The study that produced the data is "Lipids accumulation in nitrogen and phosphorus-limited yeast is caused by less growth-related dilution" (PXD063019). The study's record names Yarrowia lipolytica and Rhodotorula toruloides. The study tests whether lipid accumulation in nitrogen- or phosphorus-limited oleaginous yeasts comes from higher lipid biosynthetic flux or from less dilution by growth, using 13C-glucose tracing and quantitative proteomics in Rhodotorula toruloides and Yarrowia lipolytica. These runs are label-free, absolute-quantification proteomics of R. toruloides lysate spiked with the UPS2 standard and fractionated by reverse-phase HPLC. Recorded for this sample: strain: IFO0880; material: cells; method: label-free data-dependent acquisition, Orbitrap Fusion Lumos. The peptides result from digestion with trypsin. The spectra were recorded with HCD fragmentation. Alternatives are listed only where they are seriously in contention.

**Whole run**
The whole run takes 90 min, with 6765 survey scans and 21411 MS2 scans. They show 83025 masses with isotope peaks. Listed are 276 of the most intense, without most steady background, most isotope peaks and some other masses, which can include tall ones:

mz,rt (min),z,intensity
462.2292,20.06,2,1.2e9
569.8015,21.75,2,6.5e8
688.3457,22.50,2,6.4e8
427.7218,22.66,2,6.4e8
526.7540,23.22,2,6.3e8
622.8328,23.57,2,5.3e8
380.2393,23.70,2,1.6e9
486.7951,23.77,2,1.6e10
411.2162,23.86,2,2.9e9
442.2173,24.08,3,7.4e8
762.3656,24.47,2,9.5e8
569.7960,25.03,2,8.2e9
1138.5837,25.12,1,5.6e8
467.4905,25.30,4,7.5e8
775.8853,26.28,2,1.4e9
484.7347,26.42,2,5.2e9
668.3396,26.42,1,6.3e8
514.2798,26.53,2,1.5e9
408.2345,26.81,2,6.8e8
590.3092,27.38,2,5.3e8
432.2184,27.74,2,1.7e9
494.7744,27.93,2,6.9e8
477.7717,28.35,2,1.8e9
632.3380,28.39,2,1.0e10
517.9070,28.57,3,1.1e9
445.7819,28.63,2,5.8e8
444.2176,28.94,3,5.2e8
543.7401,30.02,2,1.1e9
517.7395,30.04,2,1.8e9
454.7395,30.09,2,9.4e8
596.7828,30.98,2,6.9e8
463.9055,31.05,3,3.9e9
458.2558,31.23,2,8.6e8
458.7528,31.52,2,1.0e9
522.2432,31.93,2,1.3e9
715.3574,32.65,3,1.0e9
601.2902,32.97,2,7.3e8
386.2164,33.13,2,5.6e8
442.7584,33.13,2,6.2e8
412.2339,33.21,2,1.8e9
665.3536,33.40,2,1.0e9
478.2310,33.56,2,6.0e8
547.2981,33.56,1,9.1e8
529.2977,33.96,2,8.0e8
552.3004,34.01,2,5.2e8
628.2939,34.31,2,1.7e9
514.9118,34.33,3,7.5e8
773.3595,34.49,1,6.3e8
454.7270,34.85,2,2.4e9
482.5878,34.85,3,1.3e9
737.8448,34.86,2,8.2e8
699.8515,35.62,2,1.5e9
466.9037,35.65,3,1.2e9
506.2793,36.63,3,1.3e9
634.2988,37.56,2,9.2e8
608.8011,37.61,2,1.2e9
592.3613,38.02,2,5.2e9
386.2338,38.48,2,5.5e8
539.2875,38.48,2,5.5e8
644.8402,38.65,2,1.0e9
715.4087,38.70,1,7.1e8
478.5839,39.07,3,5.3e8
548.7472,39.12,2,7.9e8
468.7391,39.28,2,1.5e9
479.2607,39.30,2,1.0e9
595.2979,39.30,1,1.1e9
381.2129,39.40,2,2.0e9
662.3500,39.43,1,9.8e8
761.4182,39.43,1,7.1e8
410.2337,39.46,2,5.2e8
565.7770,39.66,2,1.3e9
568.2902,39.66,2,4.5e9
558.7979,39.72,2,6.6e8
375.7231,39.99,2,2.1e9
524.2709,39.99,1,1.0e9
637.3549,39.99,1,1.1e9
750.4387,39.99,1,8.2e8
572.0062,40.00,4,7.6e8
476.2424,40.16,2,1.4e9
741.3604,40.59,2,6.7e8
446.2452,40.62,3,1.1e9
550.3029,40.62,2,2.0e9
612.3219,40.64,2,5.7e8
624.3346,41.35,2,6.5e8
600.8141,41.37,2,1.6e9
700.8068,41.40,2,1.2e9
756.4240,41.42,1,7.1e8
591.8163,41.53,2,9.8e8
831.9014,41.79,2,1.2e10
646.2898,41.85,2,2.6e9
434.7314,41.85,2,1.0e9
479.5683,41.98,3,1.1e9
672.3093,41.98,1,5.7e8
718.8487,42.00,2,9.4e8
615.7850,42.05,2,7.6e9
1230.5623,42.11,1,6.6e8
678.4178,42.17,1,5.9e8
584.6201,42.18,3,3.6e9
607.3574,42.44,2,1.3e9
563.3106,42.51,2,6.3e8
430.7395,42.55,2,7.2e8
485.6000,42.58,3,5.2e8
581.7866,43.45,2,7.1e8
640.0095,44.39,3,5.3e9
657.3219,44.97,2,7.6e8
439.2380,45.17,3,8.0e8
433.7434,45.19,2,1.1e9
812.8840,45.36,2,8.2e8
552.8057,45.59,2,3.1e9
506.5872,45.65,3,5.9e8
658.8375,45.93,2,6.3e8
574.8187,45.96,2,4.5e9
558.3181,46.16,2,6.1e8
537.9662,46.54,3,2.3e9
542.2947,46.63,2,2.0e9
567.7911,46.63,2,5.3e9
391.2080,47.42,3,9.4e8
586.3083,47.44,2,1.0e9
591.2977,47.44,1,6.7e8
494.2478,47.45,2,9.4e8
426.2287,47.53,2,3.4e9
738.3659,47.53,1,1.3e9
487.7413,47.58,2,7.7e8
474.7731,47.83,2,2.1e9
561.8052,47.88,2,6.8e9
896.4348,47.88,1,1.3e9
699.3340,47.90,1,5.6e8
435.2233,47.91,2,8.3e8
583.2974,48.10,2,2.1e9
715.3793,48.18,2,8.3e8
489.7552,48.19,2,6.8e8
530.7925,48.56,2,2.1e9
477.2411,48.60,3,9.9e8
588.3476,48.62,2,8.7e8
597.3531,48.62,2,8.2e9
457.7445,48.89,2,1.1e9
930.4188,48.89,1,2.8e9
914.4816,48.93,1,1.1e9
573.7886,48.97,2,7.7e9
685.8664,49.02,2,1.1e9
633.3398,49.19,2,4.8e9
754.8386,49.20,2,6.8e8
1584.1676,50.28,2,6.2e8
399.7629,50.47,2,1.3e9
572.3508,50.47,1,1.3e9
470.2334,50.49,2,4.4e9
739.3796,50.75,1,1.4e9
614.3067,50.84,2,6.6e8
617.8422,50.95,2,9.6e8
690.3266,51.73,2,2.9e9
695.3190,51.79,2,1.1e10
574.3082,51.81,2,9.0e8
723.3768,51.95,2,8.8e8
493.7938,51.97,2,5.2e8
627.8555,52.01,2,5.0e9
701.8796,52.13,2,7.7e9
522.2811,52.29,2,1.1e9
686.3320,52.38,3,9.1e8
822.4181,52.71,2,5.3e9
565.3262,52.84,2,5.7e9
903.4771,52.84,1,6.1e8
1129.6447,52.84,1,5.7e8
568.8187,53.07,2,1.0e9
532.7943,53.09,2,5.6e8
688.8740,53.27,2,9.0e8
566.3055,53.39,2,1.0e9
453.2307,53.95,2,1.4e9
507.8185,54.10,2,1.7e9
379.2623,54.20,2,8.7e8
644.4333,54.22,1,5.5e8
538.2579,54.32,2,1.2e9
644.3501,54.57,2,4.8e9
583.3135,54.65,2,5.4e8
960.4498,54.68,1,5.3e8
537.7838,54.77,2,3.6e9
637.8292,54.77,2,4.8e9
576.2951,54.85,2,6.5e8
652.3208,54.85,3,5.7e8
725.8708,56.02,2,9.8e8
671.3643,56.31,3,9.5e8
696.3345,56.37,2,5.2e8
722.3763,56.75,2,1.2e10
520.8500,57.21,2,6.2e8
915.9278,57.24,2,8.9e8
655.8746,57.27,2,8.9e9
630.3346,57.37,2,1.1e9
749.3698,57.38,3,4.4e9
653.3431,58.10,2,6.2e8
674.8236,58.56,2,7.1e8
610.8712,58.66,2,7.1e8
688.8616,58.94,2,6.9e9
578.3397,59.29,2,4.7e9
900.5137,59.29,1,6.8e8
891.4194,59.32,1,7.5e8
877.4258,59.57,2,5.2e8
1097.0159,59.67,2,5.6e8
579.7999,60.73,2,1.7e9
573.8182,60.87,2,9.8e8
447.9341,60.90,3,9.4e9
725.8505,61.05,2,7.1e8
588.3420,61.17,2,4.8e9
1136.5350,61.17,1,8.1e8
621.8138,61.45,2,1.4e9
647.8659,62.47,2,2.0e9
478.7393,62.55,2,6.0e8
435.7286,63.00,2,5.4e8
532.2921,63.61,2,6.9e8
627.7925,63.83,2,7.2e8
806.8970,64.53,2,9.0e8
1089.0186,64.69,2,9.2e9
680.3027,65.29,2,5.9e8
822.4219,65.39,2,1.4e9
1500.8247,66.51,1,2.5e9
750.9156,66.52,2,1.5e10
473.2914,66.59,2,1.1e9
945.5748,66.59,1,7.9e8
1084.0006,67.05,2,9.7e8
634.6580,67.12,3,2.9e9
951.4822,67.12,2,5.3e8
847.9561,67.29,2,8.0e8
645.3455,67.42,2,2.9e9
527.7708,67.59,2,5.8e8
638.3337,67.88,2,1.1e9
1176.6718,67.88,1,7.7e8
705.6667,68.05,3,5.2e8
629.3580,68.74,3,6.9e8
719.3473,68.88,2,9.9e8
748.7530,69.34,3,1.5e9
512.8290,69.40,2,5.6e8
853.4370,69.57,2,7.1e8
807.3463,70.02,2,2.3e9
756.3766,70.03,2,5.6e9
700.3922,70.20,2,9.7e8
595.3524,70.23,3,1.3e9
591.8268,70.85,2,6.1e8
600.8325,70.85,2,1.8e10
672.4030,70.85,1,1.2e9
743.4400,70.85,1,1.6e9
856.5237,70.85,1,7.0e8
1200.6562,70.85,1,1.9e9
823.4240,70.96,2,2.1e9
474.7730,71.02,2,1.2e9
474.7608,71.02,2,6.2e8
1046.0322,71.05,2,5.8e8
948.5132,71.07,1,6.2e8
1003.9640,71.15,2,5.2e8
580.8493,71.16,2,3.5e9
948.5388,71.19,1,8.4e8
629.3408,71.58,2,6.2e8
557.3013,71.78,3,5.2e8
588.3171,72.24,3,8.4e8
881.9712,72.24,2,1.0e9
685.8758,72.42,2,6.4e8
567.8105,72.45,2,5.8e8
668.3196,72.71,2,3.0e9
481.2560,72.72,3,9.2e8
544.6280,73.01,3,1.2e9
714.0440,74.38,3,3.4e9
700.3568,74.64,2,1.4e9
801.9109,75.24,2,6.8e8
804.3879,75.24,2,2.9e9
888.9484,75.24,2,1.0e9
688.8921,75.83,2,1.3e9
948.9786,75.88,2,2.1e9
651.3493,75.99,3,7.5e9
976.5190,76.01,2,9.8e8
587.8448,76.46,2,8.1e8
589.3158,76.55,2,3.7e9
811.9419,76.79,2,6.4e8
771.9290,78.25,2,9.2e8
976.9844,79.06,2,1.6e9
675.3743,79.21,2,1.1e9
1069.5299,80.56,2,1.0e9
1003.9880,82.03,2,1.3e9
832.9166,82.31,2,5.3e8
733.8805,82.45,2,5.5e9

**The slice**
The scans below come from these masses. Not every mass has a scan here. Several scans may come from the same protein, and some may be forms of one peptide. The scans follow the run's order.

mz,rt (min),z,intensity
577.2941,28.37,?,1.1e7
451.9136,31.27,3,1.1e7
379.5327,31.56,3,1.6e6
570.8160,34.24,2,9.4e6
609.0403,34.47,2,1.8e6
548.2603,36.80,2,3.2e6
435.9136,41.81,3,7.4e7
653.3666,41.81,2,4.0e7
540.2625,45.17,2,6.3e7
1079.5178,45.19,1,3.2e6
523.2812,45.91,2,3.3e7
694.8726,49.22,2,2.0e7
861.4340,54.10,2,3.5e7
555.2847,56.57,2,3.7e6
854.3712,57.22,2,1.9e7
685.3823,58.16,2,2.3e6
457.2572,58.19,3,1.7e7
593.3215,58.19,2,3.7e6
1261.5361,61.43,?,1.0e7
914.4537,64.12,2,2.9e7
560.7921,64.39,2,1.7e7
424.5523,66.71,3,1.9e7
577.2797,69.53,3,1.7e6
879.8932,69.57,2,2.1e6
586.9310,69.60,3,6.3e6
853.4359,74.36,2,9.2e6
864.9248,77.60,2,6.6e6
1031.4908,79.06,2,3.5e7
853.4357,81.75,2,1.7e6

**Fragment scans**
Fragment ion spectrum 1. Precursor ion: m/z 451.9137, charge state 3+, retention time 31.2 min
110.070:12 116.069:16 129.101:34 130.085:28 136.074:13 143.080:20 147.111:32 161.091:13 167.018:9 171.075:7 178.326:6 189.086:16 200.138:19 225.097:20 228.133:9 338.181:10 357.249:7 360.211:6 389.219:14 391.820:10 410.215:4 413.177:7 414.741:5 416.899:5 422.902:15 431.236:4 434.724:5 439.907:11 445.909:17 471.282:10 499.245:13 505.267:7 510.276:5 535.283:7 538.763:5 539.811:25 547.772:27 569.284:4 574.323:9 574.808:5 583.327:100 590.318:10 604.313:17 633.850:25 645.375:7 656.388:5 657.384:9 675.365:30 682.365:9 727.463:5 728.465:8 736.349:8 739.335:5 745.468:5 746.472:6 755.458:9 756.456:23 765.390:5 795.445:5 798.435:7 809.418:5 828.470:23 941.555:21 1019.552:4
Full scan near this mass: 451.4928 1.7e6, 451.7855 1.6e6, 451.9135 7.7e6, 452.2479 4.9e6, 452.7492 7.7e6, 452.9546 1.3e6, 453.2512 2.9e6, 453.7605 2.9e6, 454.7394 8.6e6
Candidates, best first:
* STSHIWREPLK: near certain
Peak assignments: Imm-H = 110.070 | y1-H2O = 129.101 | y1-NH3 = 130.085 | y1 = 147.111 | a2 = 161.091 | b2-H2O = 171.075 | b2 = 189.086 | int. SH = 225.097 | int. SHI = 338.181 | y3 = 357.249 | y8^3+ = 360.211 | y9^3+ = 389.219 | b4 = 413.177 | y6^2+ = 414.741 | y10^3+ = 422.902 | b7^2+ = 434.724 | precursor-H2O^3+ = 445.909 | y7^2+ = 471.282 | b8^2+ = 499.245 | b9-H2O^2+ = 538.763 | y8^2+ = 539.811 | b9^2+ = 547.772 | int. WREP = 569.284 | y9-H2O^2+ = 574.323 | y9-NH3^2+ = 574.808 | y9^2+ = 583.327 | b10^2+ = 604.313 | y10^2+ = 633.850 | y6 = 828.470 | y7 = 941.555

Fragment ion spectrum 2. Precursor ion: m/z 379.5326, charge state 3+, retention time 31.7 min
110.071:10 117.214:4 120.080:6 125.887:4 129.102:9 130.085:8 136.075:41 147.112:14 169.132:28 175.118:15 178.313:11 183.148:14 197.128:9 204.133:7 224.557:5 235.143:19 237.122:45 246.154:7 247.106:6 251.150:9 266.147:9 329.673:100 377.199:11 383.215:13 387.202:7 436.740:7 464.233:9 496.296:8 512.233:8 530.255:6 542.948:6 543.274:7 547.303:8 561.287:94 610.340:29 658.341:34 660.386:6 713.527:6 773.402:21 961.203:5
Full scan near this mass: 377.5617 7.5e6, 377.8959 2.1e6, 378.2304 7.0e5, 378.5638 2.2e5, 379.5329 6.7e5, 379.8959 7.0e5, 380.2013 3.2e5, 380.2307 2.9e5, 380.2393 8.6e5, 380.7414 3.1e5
Candidates, best first:
* TYVYNLHAR: near certain
Peak assignments: Imm-H = 110.071 | Imm-Y = 136.075 | y1 = 175.118 | a2 = 237.122 | y2 = 246.154 | b2-H2O = 247.106 | y3 = 383.215 | y6^2+ = 387.202 | y7^2+ = 436.740 | y4 = 496.296 | y5 = 610.340 | y6 = 773.402

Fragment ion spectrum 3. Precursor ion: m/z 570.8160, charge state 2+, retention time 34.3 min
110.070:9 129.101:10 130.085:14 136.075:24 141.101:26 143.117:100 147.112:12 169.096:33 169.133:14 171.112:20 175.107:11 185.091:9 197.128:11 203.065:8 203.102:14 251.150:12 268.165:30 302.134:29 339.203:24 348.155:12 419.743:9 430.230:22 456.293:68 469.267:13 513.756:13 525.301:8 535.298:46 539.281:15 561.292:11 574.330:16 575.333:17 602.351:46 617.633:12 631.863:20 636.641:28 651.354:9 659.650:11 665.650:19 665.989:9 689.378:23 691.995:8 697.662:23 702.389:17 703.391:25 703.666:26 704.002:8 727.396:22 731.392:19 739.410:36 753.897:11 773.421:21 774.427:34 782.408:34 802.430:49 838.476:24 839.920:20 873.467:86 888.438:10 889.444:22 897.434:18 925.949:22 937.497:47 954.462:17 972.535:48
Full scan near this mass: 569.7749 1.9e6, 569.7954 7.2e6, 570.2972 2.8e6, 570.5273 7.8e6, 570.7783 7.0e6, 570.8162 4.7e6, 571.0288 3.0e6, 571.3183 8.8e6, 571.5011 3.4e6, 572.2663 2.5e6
Candidates, best first:
* APVAAEPSASLK: near certain
Peak assignments: y1-H2O = 129.101 | y1-NH3 = 130.085 | a2 = 141.101 | y1 = 147.112 | b2 = 169.096 | b3 = 268.165 | b4 = 339.203 | y11^2+ = 535.298 | b6 = 539.281 | y6 = 602.351 | y7 = 731.392 | y8 = 802.430 | y9 = 873.467 | y10 = 972.535

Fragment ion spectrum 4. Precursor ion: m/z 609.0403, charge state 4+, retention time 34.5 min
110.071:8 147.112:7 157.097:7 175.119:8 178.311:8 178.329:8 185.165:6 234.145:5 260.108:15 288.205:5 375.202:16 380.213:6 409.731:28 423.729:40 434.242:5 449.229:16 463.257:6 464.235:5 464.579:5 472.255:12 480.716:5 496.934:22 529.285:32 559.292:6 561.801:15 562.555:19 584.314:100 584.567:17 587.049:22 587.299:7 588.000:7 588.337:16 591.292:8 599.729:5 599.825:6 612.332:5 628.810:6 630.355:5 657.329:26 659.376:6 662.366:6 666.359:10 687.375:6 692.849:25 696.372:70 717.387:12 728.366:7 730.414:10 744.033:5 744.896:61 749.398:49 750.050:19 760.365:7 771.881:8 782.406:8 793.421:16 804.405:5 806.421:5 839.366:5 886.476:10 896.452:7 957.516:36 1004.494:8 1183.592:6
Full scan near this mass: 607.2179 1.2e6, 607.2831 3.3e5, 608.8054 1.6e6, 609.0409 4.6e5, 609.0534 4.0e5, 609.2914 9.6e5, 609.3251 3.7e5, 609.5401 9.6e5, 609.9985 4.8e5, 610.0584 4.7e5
Candidates, best first:
* SREGSVSGMSAAGESDIGTPRPER: very likely
Peak assignments: y1 = 175.119 | b10-H2O^2+ = 480.716 | y11^2+ = 628.810 | y12^2+ = 657.329 | y13^2+ = 692.849 | y14^2+ = 728.366 | b8 = 760.365 | y15^2+ = 771.881

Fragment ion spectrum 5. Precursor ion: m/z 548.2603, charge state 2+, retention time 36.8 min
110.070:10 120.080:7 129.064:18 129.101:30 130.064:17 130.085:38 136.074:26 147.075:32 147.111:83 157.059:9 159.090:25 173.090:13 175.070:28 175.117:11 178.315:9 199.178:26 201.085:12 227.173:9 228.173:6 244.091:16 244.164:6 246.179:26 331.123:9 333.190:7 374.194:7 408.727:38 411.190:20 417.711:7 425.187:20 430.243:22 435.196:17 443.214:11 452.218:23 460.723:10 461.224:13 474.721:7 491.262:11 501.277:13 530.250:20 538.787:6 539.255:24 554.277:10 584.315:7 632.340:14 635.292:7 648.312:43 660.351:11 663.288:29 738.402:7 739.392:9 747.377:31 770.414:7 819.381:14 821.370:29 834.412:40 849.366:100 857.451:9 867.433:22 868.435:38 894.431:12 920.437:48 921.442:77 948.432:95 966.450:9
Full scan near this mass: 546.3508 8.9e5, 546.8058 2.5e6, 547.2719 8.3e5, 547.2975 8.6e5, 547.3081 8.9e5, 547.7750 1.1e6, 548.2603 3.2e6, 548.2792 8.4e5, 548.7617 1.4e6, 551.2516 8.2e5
Candidates, best first:
* SSSSVM(ox)APWK: near certain
Peak assignments: y1-H2O = 129.101 | y1-NH3 = 130.085 | a2 = 147.075 | y1 = 147.111 | b2-H2O = 157.059 | Imm-W = 159.090 | b2 = 175.070 | b3-H2O = 244.091 | b4-H2O = 331.123 | y2 = 333.190 | y6^2+ = 374.194 | y7^2+ = 417.711 | y3 = 430.243 | y8-H2O^2+ = 452.218 | y8^2+ = 461.224 | y4 = 501.277 | precursor-H2O^2+ = 539.255 | y5-CH4SO = 584.315 | y5 = 648.312 | y6 = 747.377 | y7-CH4SO = 770.414 | y7 = 834.412 | y8 = 921.442
Probable co-eluting peptide: YDRPMWVK [z=2] - y2 = 246.179 | b3 = 435.196 | y5 = 660.351 | b5 = 663.288 | b6 = 849.366 | b7 = 948.432

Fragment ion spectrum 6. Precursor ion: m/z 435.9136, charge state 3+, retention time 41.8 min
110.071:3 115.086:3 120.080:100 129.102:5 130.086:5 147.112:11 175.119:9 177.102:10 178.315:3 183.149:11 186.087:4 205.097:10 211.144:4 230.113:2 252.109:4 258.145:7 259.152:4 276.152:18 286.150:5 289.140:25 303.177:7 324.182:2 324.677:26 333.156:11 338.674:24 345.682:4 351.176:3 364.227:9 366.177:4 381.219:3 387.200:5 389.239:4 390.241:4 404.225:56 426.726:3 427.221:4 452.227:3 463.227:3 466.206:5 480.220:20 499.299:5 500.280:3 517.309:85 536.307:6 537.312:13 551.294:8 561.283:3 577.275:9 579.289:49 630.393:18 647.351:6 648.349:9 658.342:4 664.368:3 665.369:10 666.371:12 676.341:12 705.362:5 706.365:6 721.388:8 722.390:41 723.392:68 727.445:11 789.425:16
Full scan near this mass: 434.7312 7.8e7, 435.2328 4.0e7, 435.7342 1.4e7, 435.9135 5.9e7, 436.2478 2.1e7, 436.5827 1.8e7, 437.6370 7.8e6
Candidates, best first:
* LDHNVPIITQR: near certain
Peak assignments: Imm-H = 110.071 | y1 = 175.119 | int. PI-CO = 183.149 | int. PI = 211.144 | int. TQ = 230.113 | int. HN = 252.109 | y2-NH3 = 286.150 | y2 = 303.177 | b6^2+ = 338.674 | int. HNV = 351.176 | y6^2+ = 364.227 | b3 = 366.177 | y3-NH3 = 387.200 | y3 = 404.225 | a4 = 452.227 | int. DHNV = 466.206 | b4 = 480.220 | y4-H2O = 499.299 | y4-NH3 = 500.280 | y4 = 517.309 | a5 = 551.294 | b5-H2O = 561.283 | b5 = 579.289 | y5 = 630.393 | a6 = 648.349 | b6 = 676.341 | y6 = 727.445 | b7 = 789.425
Probable co-eluting peptide: FGQFIEK [z=2] - y1 = 147.112 | b2 = 205.097 | b3 = 333.156 | y3 = 389.239 | y4 = 536.307 | y5 = 664.368 | y6 = 721.388

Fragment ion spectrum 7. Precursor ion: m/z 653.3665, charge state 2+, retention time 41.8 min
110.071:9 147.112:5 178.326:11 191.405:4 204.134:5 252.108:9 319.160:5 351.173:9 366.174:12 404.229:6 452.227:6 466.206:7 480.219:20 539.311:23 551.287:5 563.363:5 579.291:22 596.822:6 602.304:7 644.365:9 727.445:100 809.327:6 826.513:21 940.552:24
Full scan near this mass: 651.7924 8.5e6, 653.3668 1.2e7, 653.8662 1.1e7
The same neutral mass as scan 6, at another charge and at about the same time. Shared peaks include scan 6's b3, b4, b5, y3 and y6.
Candidates, best first:
* LDHNVPIITQR: near certain
Peak assignments: Imm-H = 110.071 | int. HN = 252.108 | b3 = 366.174 | y3 = 404.229 | a4 = 452.227 | int. DHNV = 466.206 | b4 = 480.219 | y9^2+ = 539.311 | b5 = 579.291 | y10^2+ = 596.822 | precursor-H2O^2+ = 644.365 | y6 = 727.445 | y7 = 826.513 | y8 = 940.552

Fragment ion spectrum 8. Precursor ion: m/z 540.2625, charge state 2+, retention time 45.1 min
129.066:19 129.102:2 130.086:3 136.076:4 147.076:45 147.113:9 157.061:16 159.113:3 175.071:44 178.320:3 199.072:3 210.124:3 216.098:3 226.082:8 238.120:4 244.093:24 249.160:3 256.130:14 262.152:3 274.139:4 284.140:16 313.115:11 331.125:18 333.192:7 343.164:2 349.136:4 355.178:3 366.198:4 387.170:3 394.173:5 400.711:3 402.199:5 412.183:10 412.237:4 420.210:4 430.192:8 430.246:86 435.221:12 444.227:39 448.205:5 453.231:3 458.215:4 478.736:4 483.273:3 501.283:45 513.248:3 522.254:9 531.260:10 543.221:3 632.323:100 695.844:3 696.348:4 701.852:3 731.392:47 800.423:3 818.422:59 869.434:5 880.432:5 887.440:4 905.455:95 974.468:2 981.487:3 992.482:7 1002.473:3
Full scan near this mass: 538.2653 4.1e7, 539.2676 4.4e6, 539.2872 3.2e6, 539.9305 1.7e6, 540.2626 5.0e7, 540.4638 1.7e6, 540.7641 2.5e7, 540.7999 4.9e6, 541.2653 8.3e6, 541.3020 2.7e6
Relative to scan 5, this peptide measures about 16.00 Da lighter. Shared peaks include that scan's b2, y1, y2, y3 and y4. Shifted by that mass, divided by the ion's charge: scan 5's y5 to 632.323, y6 to 731.392, y6^2+ to 366.198, y7 to 818.422, y8 to 905.455.
Candidates, best first:
* SSSSVMAPWK: near certain
Peak assignments: y1-H2O = 129.102 | y1-NH3 = 130.086 | a2 = 147.076 | y1 = 147.113 | b2-H2O = 157.061 | b2 = 175.071 | b3-H2O = 244.093 | int. SSV-H2O = 256.130 | int. SSV = 274.139 | int. PW = 284.140 | b4-H2O = 331.125 | y2 = 333.192 | b4 = 349.136 | int. APW = 355.178 | y6^2+ = 366.198 | y7-H2O^2+ = 400.711 | y3-H2O = 412.237 | a5 = 420.210 | b5-H2O = 430.192 | y3 = 430.246 | y8-H2O^2+ = 444.227 | b5 = 448.205 | y8^2+ = 453.231 | y4-H2O = 483.273 | y4 = 501.283 | precursor-H2O^2+ = 531.260 | y5 = 632.323 | y6 = 731.392 | y7 = 818.422 | y8-H2O = 887.440 | y8 = 905.455 | y9-H2O = 974.468 | y9 = 992.482

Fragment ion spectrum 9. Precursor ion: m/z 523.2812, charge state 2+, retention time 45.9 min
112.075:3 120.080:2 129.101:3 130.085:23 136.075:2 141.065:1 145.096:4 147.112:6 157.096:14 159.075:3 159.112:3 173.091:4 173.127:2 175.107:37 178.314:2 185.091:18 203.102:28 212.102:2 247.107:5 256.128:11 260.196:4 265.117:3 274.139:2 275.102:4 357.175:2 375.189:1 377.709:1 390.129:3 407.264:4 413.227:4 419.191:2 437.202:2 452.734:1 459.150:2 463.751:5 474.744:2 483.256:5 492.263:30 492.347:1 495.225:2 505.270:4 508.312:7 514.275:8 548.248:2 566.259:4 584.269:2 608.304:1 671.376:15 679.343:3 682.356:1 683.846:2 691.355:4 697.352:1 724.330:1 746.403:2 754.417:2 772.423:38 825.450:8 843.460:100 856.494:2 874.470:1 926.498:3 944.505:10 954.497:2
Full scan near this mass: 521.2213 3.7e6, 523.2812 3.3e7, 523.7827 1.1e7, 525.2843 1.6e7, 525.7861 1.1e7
Candidates, best first:
* TTATYTFIK: near certain
Peak assignments: Imm-F = 120.080 | y1-H2O = 129.101 | y1-NH3 = 130.085 | Imm-Y = 136.075 | int. TA-CO = 145.096 | y1 = 147.112 | int. TA = 173.091 | a2 = 175.107 | b2-H2O = 185.091 | b2 = 203.102 | int. TY-H2O = 247.107 | b3-H2O = 256.128 | y2 = 260.196 | int. TY = 265.117 | b3 = 274.139 | b4-H2O = 357.175 | b4 = 375.189 | y6-H2O^2+ = 377.709 | y3 = 407.264 | y7-H2O^2+ = 413.227 | int. TATY = 437.202 | y8-H2O^2+ = 463.751 | y4 = 508.312 | precursor-H2O^2+ = 514.275 | y5 = 671.376 | y6-H2O = 754.417 | y6 = 772.423 | y7-H2O = 825.450 | y7 = 843.460 | y8-H2O = 926.498 | y8 = 944.505

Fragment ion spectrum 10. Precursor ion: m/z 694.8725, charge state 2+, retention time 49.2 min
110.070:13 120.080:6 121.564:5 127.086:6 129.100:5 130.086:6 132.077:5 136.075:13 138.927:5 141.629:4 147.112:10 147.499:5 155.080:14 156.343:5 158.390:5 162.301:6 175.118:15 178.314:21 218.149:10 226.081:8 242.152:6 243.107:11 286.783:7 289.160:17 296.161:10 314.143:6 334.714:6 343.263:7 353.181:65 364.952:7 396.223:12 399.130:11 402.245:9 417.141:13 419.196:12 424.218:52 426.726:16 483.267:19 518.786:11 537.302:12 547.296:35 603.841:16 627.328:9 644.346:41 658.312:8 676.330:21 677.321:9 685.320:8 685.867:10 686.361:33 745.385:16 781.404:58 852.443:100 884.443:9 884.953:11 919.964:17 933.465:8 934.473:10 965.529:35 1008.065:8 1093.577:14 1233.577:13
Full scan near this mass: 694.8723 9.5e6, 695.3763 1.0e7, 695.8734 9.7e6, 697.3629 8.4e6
Candidates, best first:
* (pyro)-QAIGAIAHNQLNR: near certain
Peak assignments: Imm-H = 110.070 | a2 = 155.080 | y1 = 175.118 | int. NQ = 243.107 | y2 = 289.160 | b3 = 296.161 | b4 = 353.181 | a5 = 396.223 | y3 = 402.245 | b5 = 424.218 | y7^2+ = 426.726 | y8^2+ = 483.267 | y9^2+ = 518.786 | b6 = 537.302 | y10^2+ = 547.296 | y11^2+ = 603.841 | y5 = 644.346 | precursor-H2O^2+ = 685.867 | precursor-NH3^2+ = 686.361 | y6 = 781.404 | y7 = 852.443 | y8 = 965.529 | y10 = 1093.577

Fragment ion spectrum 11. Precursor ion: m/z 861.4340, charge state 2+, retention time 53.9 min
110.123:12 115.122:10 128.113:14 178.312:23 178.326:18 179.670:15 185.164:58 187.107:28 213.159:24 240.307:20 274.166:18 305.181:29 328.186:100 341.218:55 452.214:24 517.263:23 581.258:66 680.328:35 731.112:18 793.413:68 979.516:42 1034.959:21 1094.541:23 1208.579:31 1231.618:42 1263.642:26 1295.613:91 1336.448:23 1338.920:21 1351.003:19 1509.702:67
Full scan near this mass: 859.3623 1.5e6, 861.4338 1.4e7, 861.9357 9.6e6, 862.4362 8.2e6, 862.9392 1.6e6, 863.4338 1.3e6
Candidates, best first:
* LVDVSNDSVIVEM(ox)TGK: near certain
Peak assignments: a2 = 185.164 | y2-NH3 = 187.107 | b2 = 213.159 | y3 = 305.181 | b3 = 328.186 | y4 = 452.214 | y5-CH4SO = 517.263 | y5 = 581.258 | y6 = 680.328 | y7 = 793.413 | y9 = 979.516 | y10 = 1094.541 | y11 = 1208.579 | y12-CH4SO = 1231.618 | y12 = 1295.613 | y14 = 1509.702

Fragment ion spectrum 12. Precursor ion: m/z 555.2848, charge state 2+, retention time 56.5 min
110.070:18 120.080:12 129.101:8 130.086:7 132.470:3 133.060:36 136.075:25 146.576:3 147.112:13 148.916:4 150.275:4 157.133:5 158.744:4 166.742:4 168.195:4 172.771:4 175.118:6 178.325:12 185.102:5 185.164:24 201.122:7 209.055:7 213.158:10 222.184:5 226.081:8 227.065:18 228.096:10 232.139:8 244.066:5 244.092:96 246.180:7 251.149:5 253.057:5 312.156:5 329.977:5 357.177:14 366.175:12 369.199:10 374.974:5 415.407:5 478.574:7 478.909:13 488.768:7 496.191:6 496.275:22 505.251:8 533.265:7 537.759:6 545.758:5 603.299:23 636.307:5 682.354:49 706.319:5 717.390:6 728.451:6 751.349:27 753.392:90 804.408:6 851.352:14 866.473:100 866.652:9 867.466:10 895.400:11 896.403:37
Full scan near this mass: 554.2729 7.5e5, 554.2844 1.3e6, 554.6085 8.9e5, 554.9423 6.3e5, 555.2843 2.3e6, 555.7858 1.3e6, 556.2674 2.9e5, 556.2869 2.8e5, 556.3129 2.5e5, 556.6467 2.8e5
Candidates, best first:
* DQLAWSYVK: near certain
Peak assignments: y1-H2O = 129.101 | y1-NH3 = 130.086 | Imm-Y = 136.075 | y1 = 147.112 | b2-H2O = 226.081 | b2-NH3 = 227.065 | b2 = 244.092 | y2 = 246.180 | b3 = 357.177 | y8-H2O^2+ = 488.768 | y4 = 496.275 | y5 = 682.354 | y6 = 753.392 | y7 = 866.473

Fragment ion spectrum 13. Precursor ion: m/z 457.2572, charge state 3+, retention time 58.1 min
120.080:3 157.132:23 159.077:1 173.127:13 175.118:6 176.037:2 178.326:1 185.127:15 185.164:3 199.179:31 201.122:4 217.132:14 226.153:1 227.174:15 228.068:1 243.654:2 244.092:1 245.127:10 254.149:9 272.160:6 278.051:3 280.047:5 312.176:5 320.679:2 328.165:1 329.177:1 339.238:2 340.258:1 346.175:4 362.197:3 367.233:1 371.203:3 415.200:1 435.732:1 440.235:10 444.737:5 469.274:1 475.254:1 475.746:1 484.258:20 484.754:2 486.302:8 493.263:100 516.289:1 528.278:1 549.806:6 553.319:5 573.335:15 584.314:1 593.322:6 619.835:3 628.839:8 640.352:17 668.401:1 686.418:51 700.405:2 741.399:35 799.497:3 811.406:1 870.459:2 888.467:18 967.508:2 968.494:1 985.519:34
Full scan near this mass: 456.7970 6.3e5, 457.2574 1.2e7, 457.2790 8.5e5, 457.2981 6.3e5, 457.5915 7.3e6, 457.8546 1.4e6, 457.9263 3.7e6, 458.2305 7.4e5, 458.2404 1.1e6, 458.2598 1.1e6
Candidates, best first:
* LASLPFTSIQHR: near certain
Peak assignments: Imm-F = 120.080 | a2 = 157.132 | int. AS = 159.077 | int. SL-CO = 173.127 | y1 = 175.118 | b2 = 185.127 | int. SL = 201.122 | int. PF-CO = 217.132 | int. PF = 245.127 | b3-H2O = 254.149 | b3 = 272.160 | y2 = 312.176 | y5^2+ = 320.679 | int. PFT-H2O = 328.165 | int. PFT = 346.175 | y6-H2O^2+ = 362.197 | b4-H2O = 367.233 | y6^2+ = 371.203 | y7-H2O^2+ = 435.732 | y3 = 440.235 | y7^2+ = 444.737 | y8-H2O^2+ = 484.258 | y8-NH3^2+ = 484.754 | y8^2+ = 493.263 | y9^2+ = 549.806 | y4 = 553.319 | y10-H2O^2+ = 584.314 | y10^2+ = 593.322 | y11-H2O^2+ = 619.835 | y11^2+ = 628.839 | y5 = 640.352 | y6 = 741.399 | y7-H2O = 870.459 | y7 = 888.467 | y8-H2O = 967.508 | y8-NH3 = 968.494 | y8 = 985.519

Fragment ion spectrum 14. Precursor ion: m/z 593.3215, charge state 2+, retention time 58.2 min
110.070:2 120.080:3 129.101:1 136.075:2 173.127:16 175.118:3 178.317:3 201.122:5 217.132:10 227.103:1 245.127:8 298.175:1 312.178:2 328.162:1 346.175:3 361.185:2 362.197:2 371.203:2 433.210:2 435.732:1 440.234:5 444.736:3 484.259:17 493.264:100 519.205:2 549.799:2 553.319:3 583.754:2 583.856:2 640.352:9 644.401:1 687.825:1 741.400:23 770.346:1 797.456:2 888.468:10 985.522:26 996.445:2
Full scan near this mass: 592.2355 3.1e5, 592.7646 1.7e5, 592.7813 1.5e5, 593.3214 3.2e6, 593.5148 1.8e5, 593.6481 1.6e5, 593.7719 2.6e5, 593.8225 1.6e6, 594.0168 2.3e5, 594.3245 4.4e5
Relative to scan 13, the neutral mass is about 184.12 Da lighter. The two peak together, so the shorter may have broken off the longer in the ion source. The peaks in common include scan 13's y5, y6, y6^2+, y7, y7^2+, y8, y8^2+ and y9^2+.
Candidates, best first:
* SLPFTSIQHR: near certain
Peak assignments: Imm-H = 110.070 | Imm-F = 120.080 | a2 = 173.127 | y1 = 175.118 | b2 = 201.122 | int. PF-CO = 217.132 | int. PF = 245.127 | b3 = 298.175 | y2 = 312.178 | int. PFT-H2O = 328.162 | int. PFT = 346.175 | y6-H2O^2+ = 362.197 | y6^2+ = 371.203 | int. PFTS = 433.210 | y7-H2O^2+ = 435.732 | y3 = 440.234 | y7^2+ = 444.736 | y8-H2O^2+ = 484.259 | y8^2+ = 493.264 | y9^2+ = 549.799 | y4 = 553.319 | y5 = 640.352 | y6 = 741.400 | y7 = 888.468 | y8 = 985.522

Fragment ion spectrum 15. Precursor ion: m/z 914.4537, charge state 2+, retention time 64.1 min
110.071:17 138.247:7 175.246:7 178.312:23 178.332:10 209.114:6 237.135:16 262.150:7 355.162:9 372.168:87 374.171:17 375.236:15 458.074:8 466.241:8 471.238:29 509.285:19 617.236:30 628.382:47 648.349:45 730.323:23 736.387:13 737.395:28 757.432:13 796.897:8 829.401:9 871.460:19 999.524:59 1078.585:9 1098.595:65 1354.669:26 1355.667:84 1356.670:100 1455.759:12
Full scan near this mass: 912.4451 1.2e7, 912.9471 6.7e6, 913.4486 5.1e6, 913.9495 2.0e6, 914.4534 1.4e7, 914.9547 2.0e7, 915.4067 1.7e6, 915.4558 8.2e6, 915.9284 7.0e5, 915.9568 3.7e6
Candidates, best first:
* HTLNC(triox)LVQNEPGVLSR: very likely
Peak assignments: Imm-H = 110.071 | y2 = 262.150 | y3 = 375.236 | b4 = 466.241 | b5 = 617.236 | y6 = 628.382 | b6 = 730.323 | y7 = 757.432 | b7 = 829.401 | y8 = 871.460 | y9 = 999.524 | y10 = 1098.595

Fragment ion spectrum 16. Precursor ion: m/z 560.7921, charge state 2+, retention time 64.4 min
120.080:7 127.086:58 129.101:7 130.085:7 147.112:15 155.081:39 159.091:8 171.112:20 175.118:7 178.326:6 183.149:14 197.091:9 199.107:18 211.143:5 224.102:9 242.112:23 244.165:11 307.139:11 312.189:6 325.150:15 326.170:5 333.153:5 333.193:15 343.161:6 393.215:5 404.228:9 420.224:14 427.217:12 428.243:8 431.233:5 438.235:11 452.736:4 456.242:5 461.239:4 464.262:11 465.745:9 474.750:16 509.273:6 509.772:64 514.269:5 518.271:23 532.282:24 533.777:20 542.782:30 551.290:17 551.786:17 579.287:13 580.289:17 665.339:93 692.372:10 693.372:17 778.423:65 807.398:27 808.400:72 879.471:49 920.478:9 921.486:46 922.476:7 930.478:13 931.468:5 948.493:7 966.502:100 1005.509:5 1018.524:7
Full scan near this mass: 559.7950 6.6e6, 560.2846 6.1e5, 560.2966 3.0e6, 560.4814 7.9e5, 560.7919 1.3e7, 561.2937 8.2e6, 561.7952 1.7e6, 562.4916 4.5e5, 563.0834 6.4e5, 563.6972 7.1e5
Candidates, best first:
* GPSTLFNAWK: near certain
Peak assignments: Imm-F = 120.080 | a2 = 127.086 | y1-H2O = 129.101 | y1-NH3 = 130.085 | y1 = 147.112 | b2 = 155.081 | Imm-W = 159.091 | b3-H2O = 224.102 | b3 = 242.112 | b4-H2O = 325.150 | int. FNA = 333.153 | y2 = 333.193 | b4 = 343.161 | y3 = 404.228 | y7-H2O^2+ = 431.233 | b5-H2O = 438.235 | b5 = 456.242 | y8-H2O^2+ = 474.750 | y4 = 518.271 | y9^2+ = 532.282 | precursor-H2O^2+ = 551.786 | y5 = 665.339 | y6 = 778.423 | y7 = 879.471 | y8-H2O = 948.493 | y8 = 966.502
Probable co-eluting peptide: TPIDIDAAFR [z=2] - y1 = 175.118 | b2 = 199.107 | b3 = 312.189 | b4 = 427.217 | y4 = 464.262 | y5 = 579.287 | y6 = 692.372 | y7 = 807.398 | y8 = 920.478

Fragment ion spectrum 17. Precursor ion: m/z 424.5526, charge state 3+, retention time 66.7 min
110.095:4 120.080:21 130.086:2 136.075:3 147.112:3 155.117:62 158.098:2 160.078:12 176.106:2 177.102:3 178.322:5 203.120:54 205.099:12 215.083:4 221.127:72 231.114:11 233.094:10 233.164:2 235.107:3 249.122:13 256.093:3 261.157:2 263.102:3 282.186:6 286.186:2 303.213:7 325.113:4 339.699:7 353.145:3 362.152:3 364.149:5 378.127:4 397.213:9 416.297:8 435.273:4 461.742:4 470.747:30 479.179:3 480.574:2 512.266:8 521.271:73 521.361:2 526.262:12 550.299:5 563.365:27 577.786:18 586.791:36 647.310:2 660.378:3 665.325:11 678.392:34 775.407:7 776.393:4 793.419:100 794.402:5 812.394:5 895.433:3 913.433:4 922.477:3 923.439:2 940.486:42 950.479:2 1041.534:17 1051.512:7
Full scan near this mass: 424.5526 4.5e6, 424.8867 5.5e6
Candidates, best first:
* VMTFDDFLRK: near certain
Peak assignments: Imm-F = 120.080 | y1-NH3 = 130.086 | y1 = 147.112 | a2 = 203.120 | int. MT-CO = 205.099 | int. MT-H2O = 215.083 | int. TF-CO = 221.127 | b2 = 231.114 | int. MT = 233.094 | int. FL-CO = 233.164 | int. FD-CO = 235.107 | int. TF = 249.122 | int. FL = 261.157 | int. FD = 263.102 | y4^2+ = 282.186 | y2-NH3 = 286.186 | y2 = 303.213 | y5^2+ = 339.699 | int. TFD = 364.149 | int. FDD = 378.127 | y6^2+ = 397.213 | y3 = 416.297 | y7-H2O^2+ = 461.742 | y7^2+ = 470.747 | int. TFDD = 479.179 | y8-H2O^2+ = 512.266 | y8^2+ = 521.271 | y4 = 563.365 | y9-H2O^2+ = 577.786 | y9^2+ = 586.791 | y5-H2O = 660.378 | y5 = 678.392 | y6-H2O = 775.407 | y6-NH3 = 776.393 | y6 = 793.419 | y7-H2O = 922.477 | y7 = 940.486 | y8 = 1041.534

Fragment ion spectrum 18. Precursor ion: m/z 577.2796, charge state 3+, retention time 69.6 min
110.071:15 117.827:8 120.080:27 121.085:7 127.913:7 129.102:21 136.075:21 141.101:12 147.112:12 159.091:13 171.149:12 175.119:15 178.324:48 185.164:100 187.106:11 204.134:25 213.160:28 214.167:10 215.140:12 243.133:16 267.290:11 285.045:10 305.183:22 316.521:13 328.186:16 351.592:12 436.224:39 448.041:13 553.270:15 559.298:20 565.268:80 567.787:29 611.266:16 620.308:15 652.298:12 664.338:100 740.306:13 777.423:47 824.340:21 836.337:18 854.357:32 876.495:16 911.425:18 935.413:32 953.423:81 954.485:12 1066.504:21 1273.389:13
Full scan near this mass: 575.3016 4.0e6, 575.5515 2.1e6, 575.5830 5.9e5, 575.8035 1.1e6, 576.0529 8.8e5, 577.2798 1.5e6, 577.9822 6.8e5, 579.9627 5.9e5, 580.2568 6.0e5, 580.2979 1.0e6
Against scan 11, the neutral mass is about 7.96 Da heavier. Recurring here: scan 11's b2, b3 and y3.
Candidates, best first:
* LVDVSNDSVIVEMTGK with an aluminium ion in place of three protons (+23.958 Da); the site is not settled: very likely
Peak assignments: y1-H2O = 129.102 | y1 = 147.112 | a2 = 185.164 | y2-NH3 = 187.106 | y2 = 204.134 | b2 = 213.160 | y3 = 305.183 | b3 = 328.186 | y4 = 436.224 | y5 = 565.268 | y12^2+ = 652.298 | y6 = 664.338 | y7 = 777.423 | b8-H2O = 836.337 | b8 = 854.357 | y8 = 876.495 | b9-H2O = 935.413 | b9 = 953.423 | b10 = 1066.504

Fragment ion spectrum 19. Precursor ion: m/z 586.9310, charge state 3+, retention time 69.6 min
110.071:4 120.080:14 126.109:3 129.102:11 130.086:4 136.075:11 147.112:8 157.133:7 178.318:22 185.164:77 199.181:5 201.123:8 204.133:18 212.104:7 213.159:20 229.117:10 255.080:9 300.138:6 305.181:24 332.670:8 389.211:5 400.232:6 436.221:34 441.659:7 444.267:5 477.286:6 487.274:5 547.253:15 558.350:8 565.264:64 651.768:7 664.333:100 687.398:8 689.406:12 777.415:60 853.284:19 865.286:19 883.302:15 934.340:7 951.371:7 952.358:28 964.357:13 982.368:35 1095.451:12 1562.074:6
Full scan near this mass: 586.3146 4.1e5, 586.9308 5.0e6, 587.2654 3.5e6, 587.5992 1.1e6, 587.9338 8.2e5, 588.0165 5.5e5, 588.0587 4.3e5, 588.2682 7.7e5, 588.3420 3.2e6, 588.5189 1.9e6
Relative to scan 18, this peptide measures about 28.95 Da heavier. The peaks in common include scan 18's b2, y1, y2, y3, y4, y5, y6 and y7. Moved by the same mass: that scan's b8 to 883.302, b9 to 982.368, b10 to 1095.451.
Candidates, best first:
* LVDVSNDSVIVEMTGK with an iron(III) ion in place of three protons (+52.911 Da); the site is not settled: very likely
Peak assignments: y1-H2O = 129.102 | y1-NH3 = 130.086 | y1 = 147.112 | a2 = 185.164 | int. VE-CO = 201.123 | y2 = 204.133 | b2 = 213.159 | int. VE = 229.117 | y3 = 305.181 | y6^2+ = 332.670 | y7^2+ = 389.211 | y4 = 436.221 | y5-H2O = 547.253 | y5 = 565.264 | y6 = 664.333 | y7 = 777.415 | b8-H2O = 865.286 | b8 = 883.302 | b9-H2O = 964.357 | b9 = 982.368 | b10 = 1095.451

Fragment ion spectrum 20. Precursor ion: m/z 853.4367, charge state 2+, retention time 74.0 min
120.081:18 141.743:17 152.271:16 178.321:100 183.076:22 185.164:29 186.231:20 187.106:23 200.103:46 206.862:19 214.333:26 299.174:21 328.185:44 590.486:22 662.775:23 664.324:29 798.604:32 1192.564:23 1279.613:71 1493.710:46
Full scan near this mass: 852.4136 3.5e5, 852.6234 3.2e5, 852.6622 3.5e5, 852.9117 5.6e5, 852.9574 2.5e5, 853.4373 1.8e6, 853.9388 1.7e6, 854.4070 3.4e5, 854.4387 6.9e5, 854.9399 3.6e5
Against scan 11, the neutral mass is about 15.99 Da lighter. Recurring here: scan 11's b3. Shifted by that mass: scan 11's y6 to 664.324, y12 to 1279.613, y14 to 1493.710.
Candidates, best first:
* LVDVSNDSVIVEMTGK: very likely
Peak assignments: a2 = 185.164 | y2-NH3 = 187.106 | b3 = 328.185 | y6 = 664.324 | y12 = 1279.613 | y14 = 1493.710

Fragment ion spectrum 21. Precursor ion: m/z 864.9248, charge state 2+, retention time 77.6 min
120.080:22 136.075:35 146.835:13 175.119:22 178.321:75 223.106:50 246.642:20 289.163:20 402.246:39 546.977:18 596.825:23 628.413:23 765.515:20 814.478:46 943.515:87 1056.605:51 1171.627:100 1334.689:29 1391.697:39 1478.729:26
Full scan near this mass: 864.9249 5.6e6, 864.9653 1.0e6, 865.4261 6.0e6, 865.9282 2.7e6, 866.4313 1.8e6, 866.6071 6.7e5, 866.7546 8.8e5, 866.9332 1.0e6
Candidates, best first:
* SYSGYDIEDALILNR: near certain
Peak assignments: Imm-Y = 136.075 | y1 = 175.119 | a2 = 223.106 | y2 = 289.163 | y3 = 402.246 | y5 = 628.413 | y7 = 814.478 | y8 = 943.515 | y9 = 1056.605 | y10 = 1171.627 | y11 = 1334.689 | y12 = 1391.697 | y13 = 1478.729

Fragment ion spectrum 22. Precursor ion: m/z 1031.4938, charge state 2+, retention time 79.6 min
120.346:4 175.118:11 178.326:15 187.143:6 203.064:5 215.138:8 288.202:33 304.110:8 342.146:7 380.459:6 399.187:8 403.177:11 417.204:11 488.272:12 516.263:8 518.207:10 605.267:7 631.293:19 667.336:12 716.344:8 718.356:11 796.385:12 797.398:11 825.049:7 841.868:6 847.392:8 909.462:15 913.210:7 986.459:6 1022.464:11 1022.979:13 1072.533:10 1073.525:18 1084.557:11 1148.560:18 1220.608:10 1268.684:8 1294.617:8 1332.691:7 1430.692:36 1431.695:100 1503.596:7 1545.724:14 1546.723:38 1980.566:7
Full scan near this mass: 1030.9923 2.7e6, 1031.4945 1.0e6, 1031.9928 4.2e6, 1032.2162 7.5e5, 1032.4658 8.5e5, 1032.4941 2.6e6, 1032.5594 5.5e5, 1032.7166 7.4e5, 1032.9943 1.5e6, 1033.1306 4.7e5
Candidates, best first:
* ITSDVDPNFYLEYTDIR picked at isotope +1: near certain
Peak assignments: y1 = 175.118 | a2 = 187.143 | b2 = 215.138 | y2 = 288.202 | b4-H2O = 399.187 | b4 = 417.204 | a5 = 488.272 | b5 = 516.263 | b6 = 631.293 | y5 = 667.336 | y6 = 796.385 | y7 = 909.462 | precursor-NH3^2+ = 1022.464 | y8 = 1072.533 | y11 = 1430.692 | y11 13C = 1431.695 | y12 = 1545.724 | y12 13C = 1546.723

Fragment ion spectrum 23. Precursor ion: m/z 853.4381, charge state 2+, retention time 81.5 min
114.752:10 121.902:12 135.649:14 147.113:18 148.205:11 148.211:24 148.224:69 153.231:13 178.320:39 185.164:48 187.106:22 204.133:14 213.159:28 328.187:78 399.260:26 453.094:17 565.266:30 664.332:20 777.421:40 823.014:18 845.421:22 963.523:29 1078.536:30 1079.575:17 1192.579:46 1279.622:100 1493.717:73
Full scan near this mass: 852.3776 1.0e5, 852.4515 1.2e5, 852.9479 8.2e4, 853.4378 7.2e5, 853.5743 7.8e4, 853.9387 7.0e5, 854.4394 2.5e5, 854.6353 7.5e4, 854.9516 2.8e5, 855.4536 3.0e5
The same precursor as scan 20, but 7 min later. Recurring here: scan 20's b3, y6, y12 and y14.
Candidates, best first:
* LVDVSNDSVIVEMTGK: near certain
Peak assignments: y1 = 147.113 | a2 = 185.164 | y2-NH3 = 187.106 | y2 = 204.133 | b2 = 213.159 | b3 = 328.187 | int. SVIV = 399.260 | y5 = 565.266 | y6 = 664.332 | y7 = 777.421 | y9 = 963.523 | y10 = 1078.536 | y11 = 1192.579 | y12 = 1279.622 | y14 = 1493.717

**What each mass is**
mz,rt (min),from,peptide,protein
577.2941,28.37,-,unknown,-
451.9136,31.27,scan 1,STSHIWREPLK,Chromatin-remodeling ATPase INO80 (A0A0K3CEC2)
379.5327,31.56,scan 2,TYVYNLHAR,Chromatin-remodeling ATPase INO80 (A0A0K3CEC2)
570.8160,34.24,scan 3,APVAAEPSASLK,Chromatin-remodeling ATPase INO80 (A0A0K3CEC2)
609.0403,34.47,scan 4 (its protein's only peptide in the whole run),SREGSVSGMSAAGESDIGTPRPER,BY PROTMAP: gi|472587140|gb|EMS24639.1| clock controlled protein [Rhodosporidium toruloides NP11] gi|647394674|emb|CDR35907.1| RHTO0S01e09890g1_1 [Rhodosporidium toruloides] (A0A0K3C6W6) (rests on one peptide)
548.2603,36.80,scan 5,SSSSVM(ox)APWK,P-loop containing nucleoside triphosphate hydrolase protein (A0A2T0AAQ8)
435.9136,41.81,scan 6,LDHNVPIITQR,P-loop containing nucleoside triphosphate hydrolase protein (A0A2T0AAQ8)
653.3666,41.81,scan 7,LDHNVPIITQR,P-loop containing nucleoside triphosphate hydrolase protein (A0A2T0AAQ8)
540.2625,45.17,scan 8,SSSSVMAPWK,P-loop containing nucleoside triphosphate hydrolase protein (A0A2T0AAQ8)
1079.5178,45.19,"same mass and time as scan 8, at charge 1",SSSSVMAPWK,P-loop containing nucleoside triphosphate hydrolase protein (A0A2T0AAQ8)
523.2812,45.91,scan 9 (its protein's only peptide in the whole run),TTATYTFIK,Purple acid phosphatase (A0A2T0A2G4) (rests on one peptide)
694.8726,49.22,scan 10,(pyro)-QAIGAIAHNQLNR,DNA-directed RNA polymerase subunit beta (A0A511KMB6)
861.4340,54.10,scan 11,LVDVSNDSVIVEM(ox)TGK,Small subunit of acetolactate synthase-domain containing protein (A0A0K3CMP7)
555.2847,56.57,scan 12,DQLAWSYVK,P-loop containing nucleoside triphosphate hydrolase protein (A0A2T0AAQ8)
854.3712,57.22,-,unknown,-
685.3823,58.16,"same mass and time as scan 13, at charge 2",LASLPFTSIQHR,Nuclear transport factor 2 (A0A061B070)
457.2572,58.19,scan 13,LASLPFTSIQHR,Nuclear transport factor 2 (A0A061B070)
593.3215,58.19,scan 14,SLPFTSIQHR,Nuclear transport factor 2 (A0A061B070)
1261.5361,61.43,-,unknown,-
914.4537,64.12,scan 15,HTLNC(triox)LVQNEPGVLSR,Small subunit of acetolactate synthase-domain containing protein (A0A0K3CMP7)
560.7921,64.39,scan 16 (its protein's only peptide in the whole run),GPSTLFNAWK,Metallo-beta-lactamase domain-containing protein (A0A0K3CKH4) (rests on one peptide)
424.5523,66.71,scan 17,VMTFDDFLRK,DNA-directed RNA polymerase subunit beta (A0A511KMB6)
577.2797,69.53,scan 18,"LVDVSNDSVIVEMTGK plus an aluminium ion in place of three protons (+23.958 Da), site not determined",Small subunit of acetolactate synthase-domain containing protein (A0A0K3CMP7)
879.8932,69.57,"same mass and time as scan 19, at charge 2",LVDVSNDSVIVEMTGK with an iron(III) ion in place of three protons (+52.911 Da) (unlocalised),Small subunit of acetolactate synthase-domain containing protein (A0A0K3CMP7)
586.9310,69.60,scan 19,"LVDVSNDSVIVEMTGK plus an iron(III) ion in place of three protons (+52.911 Da), site not determined",Small subunit of acetolactate synthase-domain containing protein (A0A0K3CMP7)
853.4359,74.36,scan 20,LVDVSNDSVIVEMTGK,Small subunit of acetolactate synthase-domain containing protein (A0A0K3CMP7)
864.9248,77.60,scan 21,SYSGYDIEDALILNR,DNA-directed RNA polymerase subunit beta (A0A511KMB6)
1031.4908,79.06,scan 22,ITSDVDPNFYLEYTDIR picked at isotope +1,DNA-directed RNA polymerase subunit beta (A0A511KMB6)
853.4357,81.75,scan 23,LVDVSNDSVIVEMTGK,Small subunit of acetolactate synthase-domain containing protein (A0A0K3CMP7)

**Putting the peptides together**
- Scans 1, 2 and 3: 3 peptides of Chromatin-remodeling ATPase INO80 (FGENESH: predicted gene_5.318, A0A0K3CEC2). These scans cover residues 118-137 and 573-584 of its 1591 residues.
- Scans 5, 6, 7, 8 and 12: 3 peptides of P-loop containing nucleoside triphosphate hydrolase protein (AAT19DRAFT_14112, A0A2T0AAQ8). These scans cover residues 327-335, 602-612 and 693-702 of its 1135 residues.
- Scans 10, 17, 21 and 22: 4 peptides of DNA-directed RNA polymerase subunit beta (Rt10032_c15g5549, A0A511KMB6). These scans cover residues 215-231, 793-802, 867-879 and 920-934 of its 1312 residues.
- Scans 11, 15, 18, 19, 20 and 23: 2 peptides of Small subunit of acetolactate synthase-domain containing protein (FGENESH: predicted gene_11.97, A0A0K3CMP7). These scans cover residues 108-123 and 282-297 of its 357 residues.
- Scans 13 and 14: 2 peptides of Nuclear transport factor 2 (FGENESH: predicted gene_7.145, A0A061B070). These scans cover residues 53-64 of its 124 residues.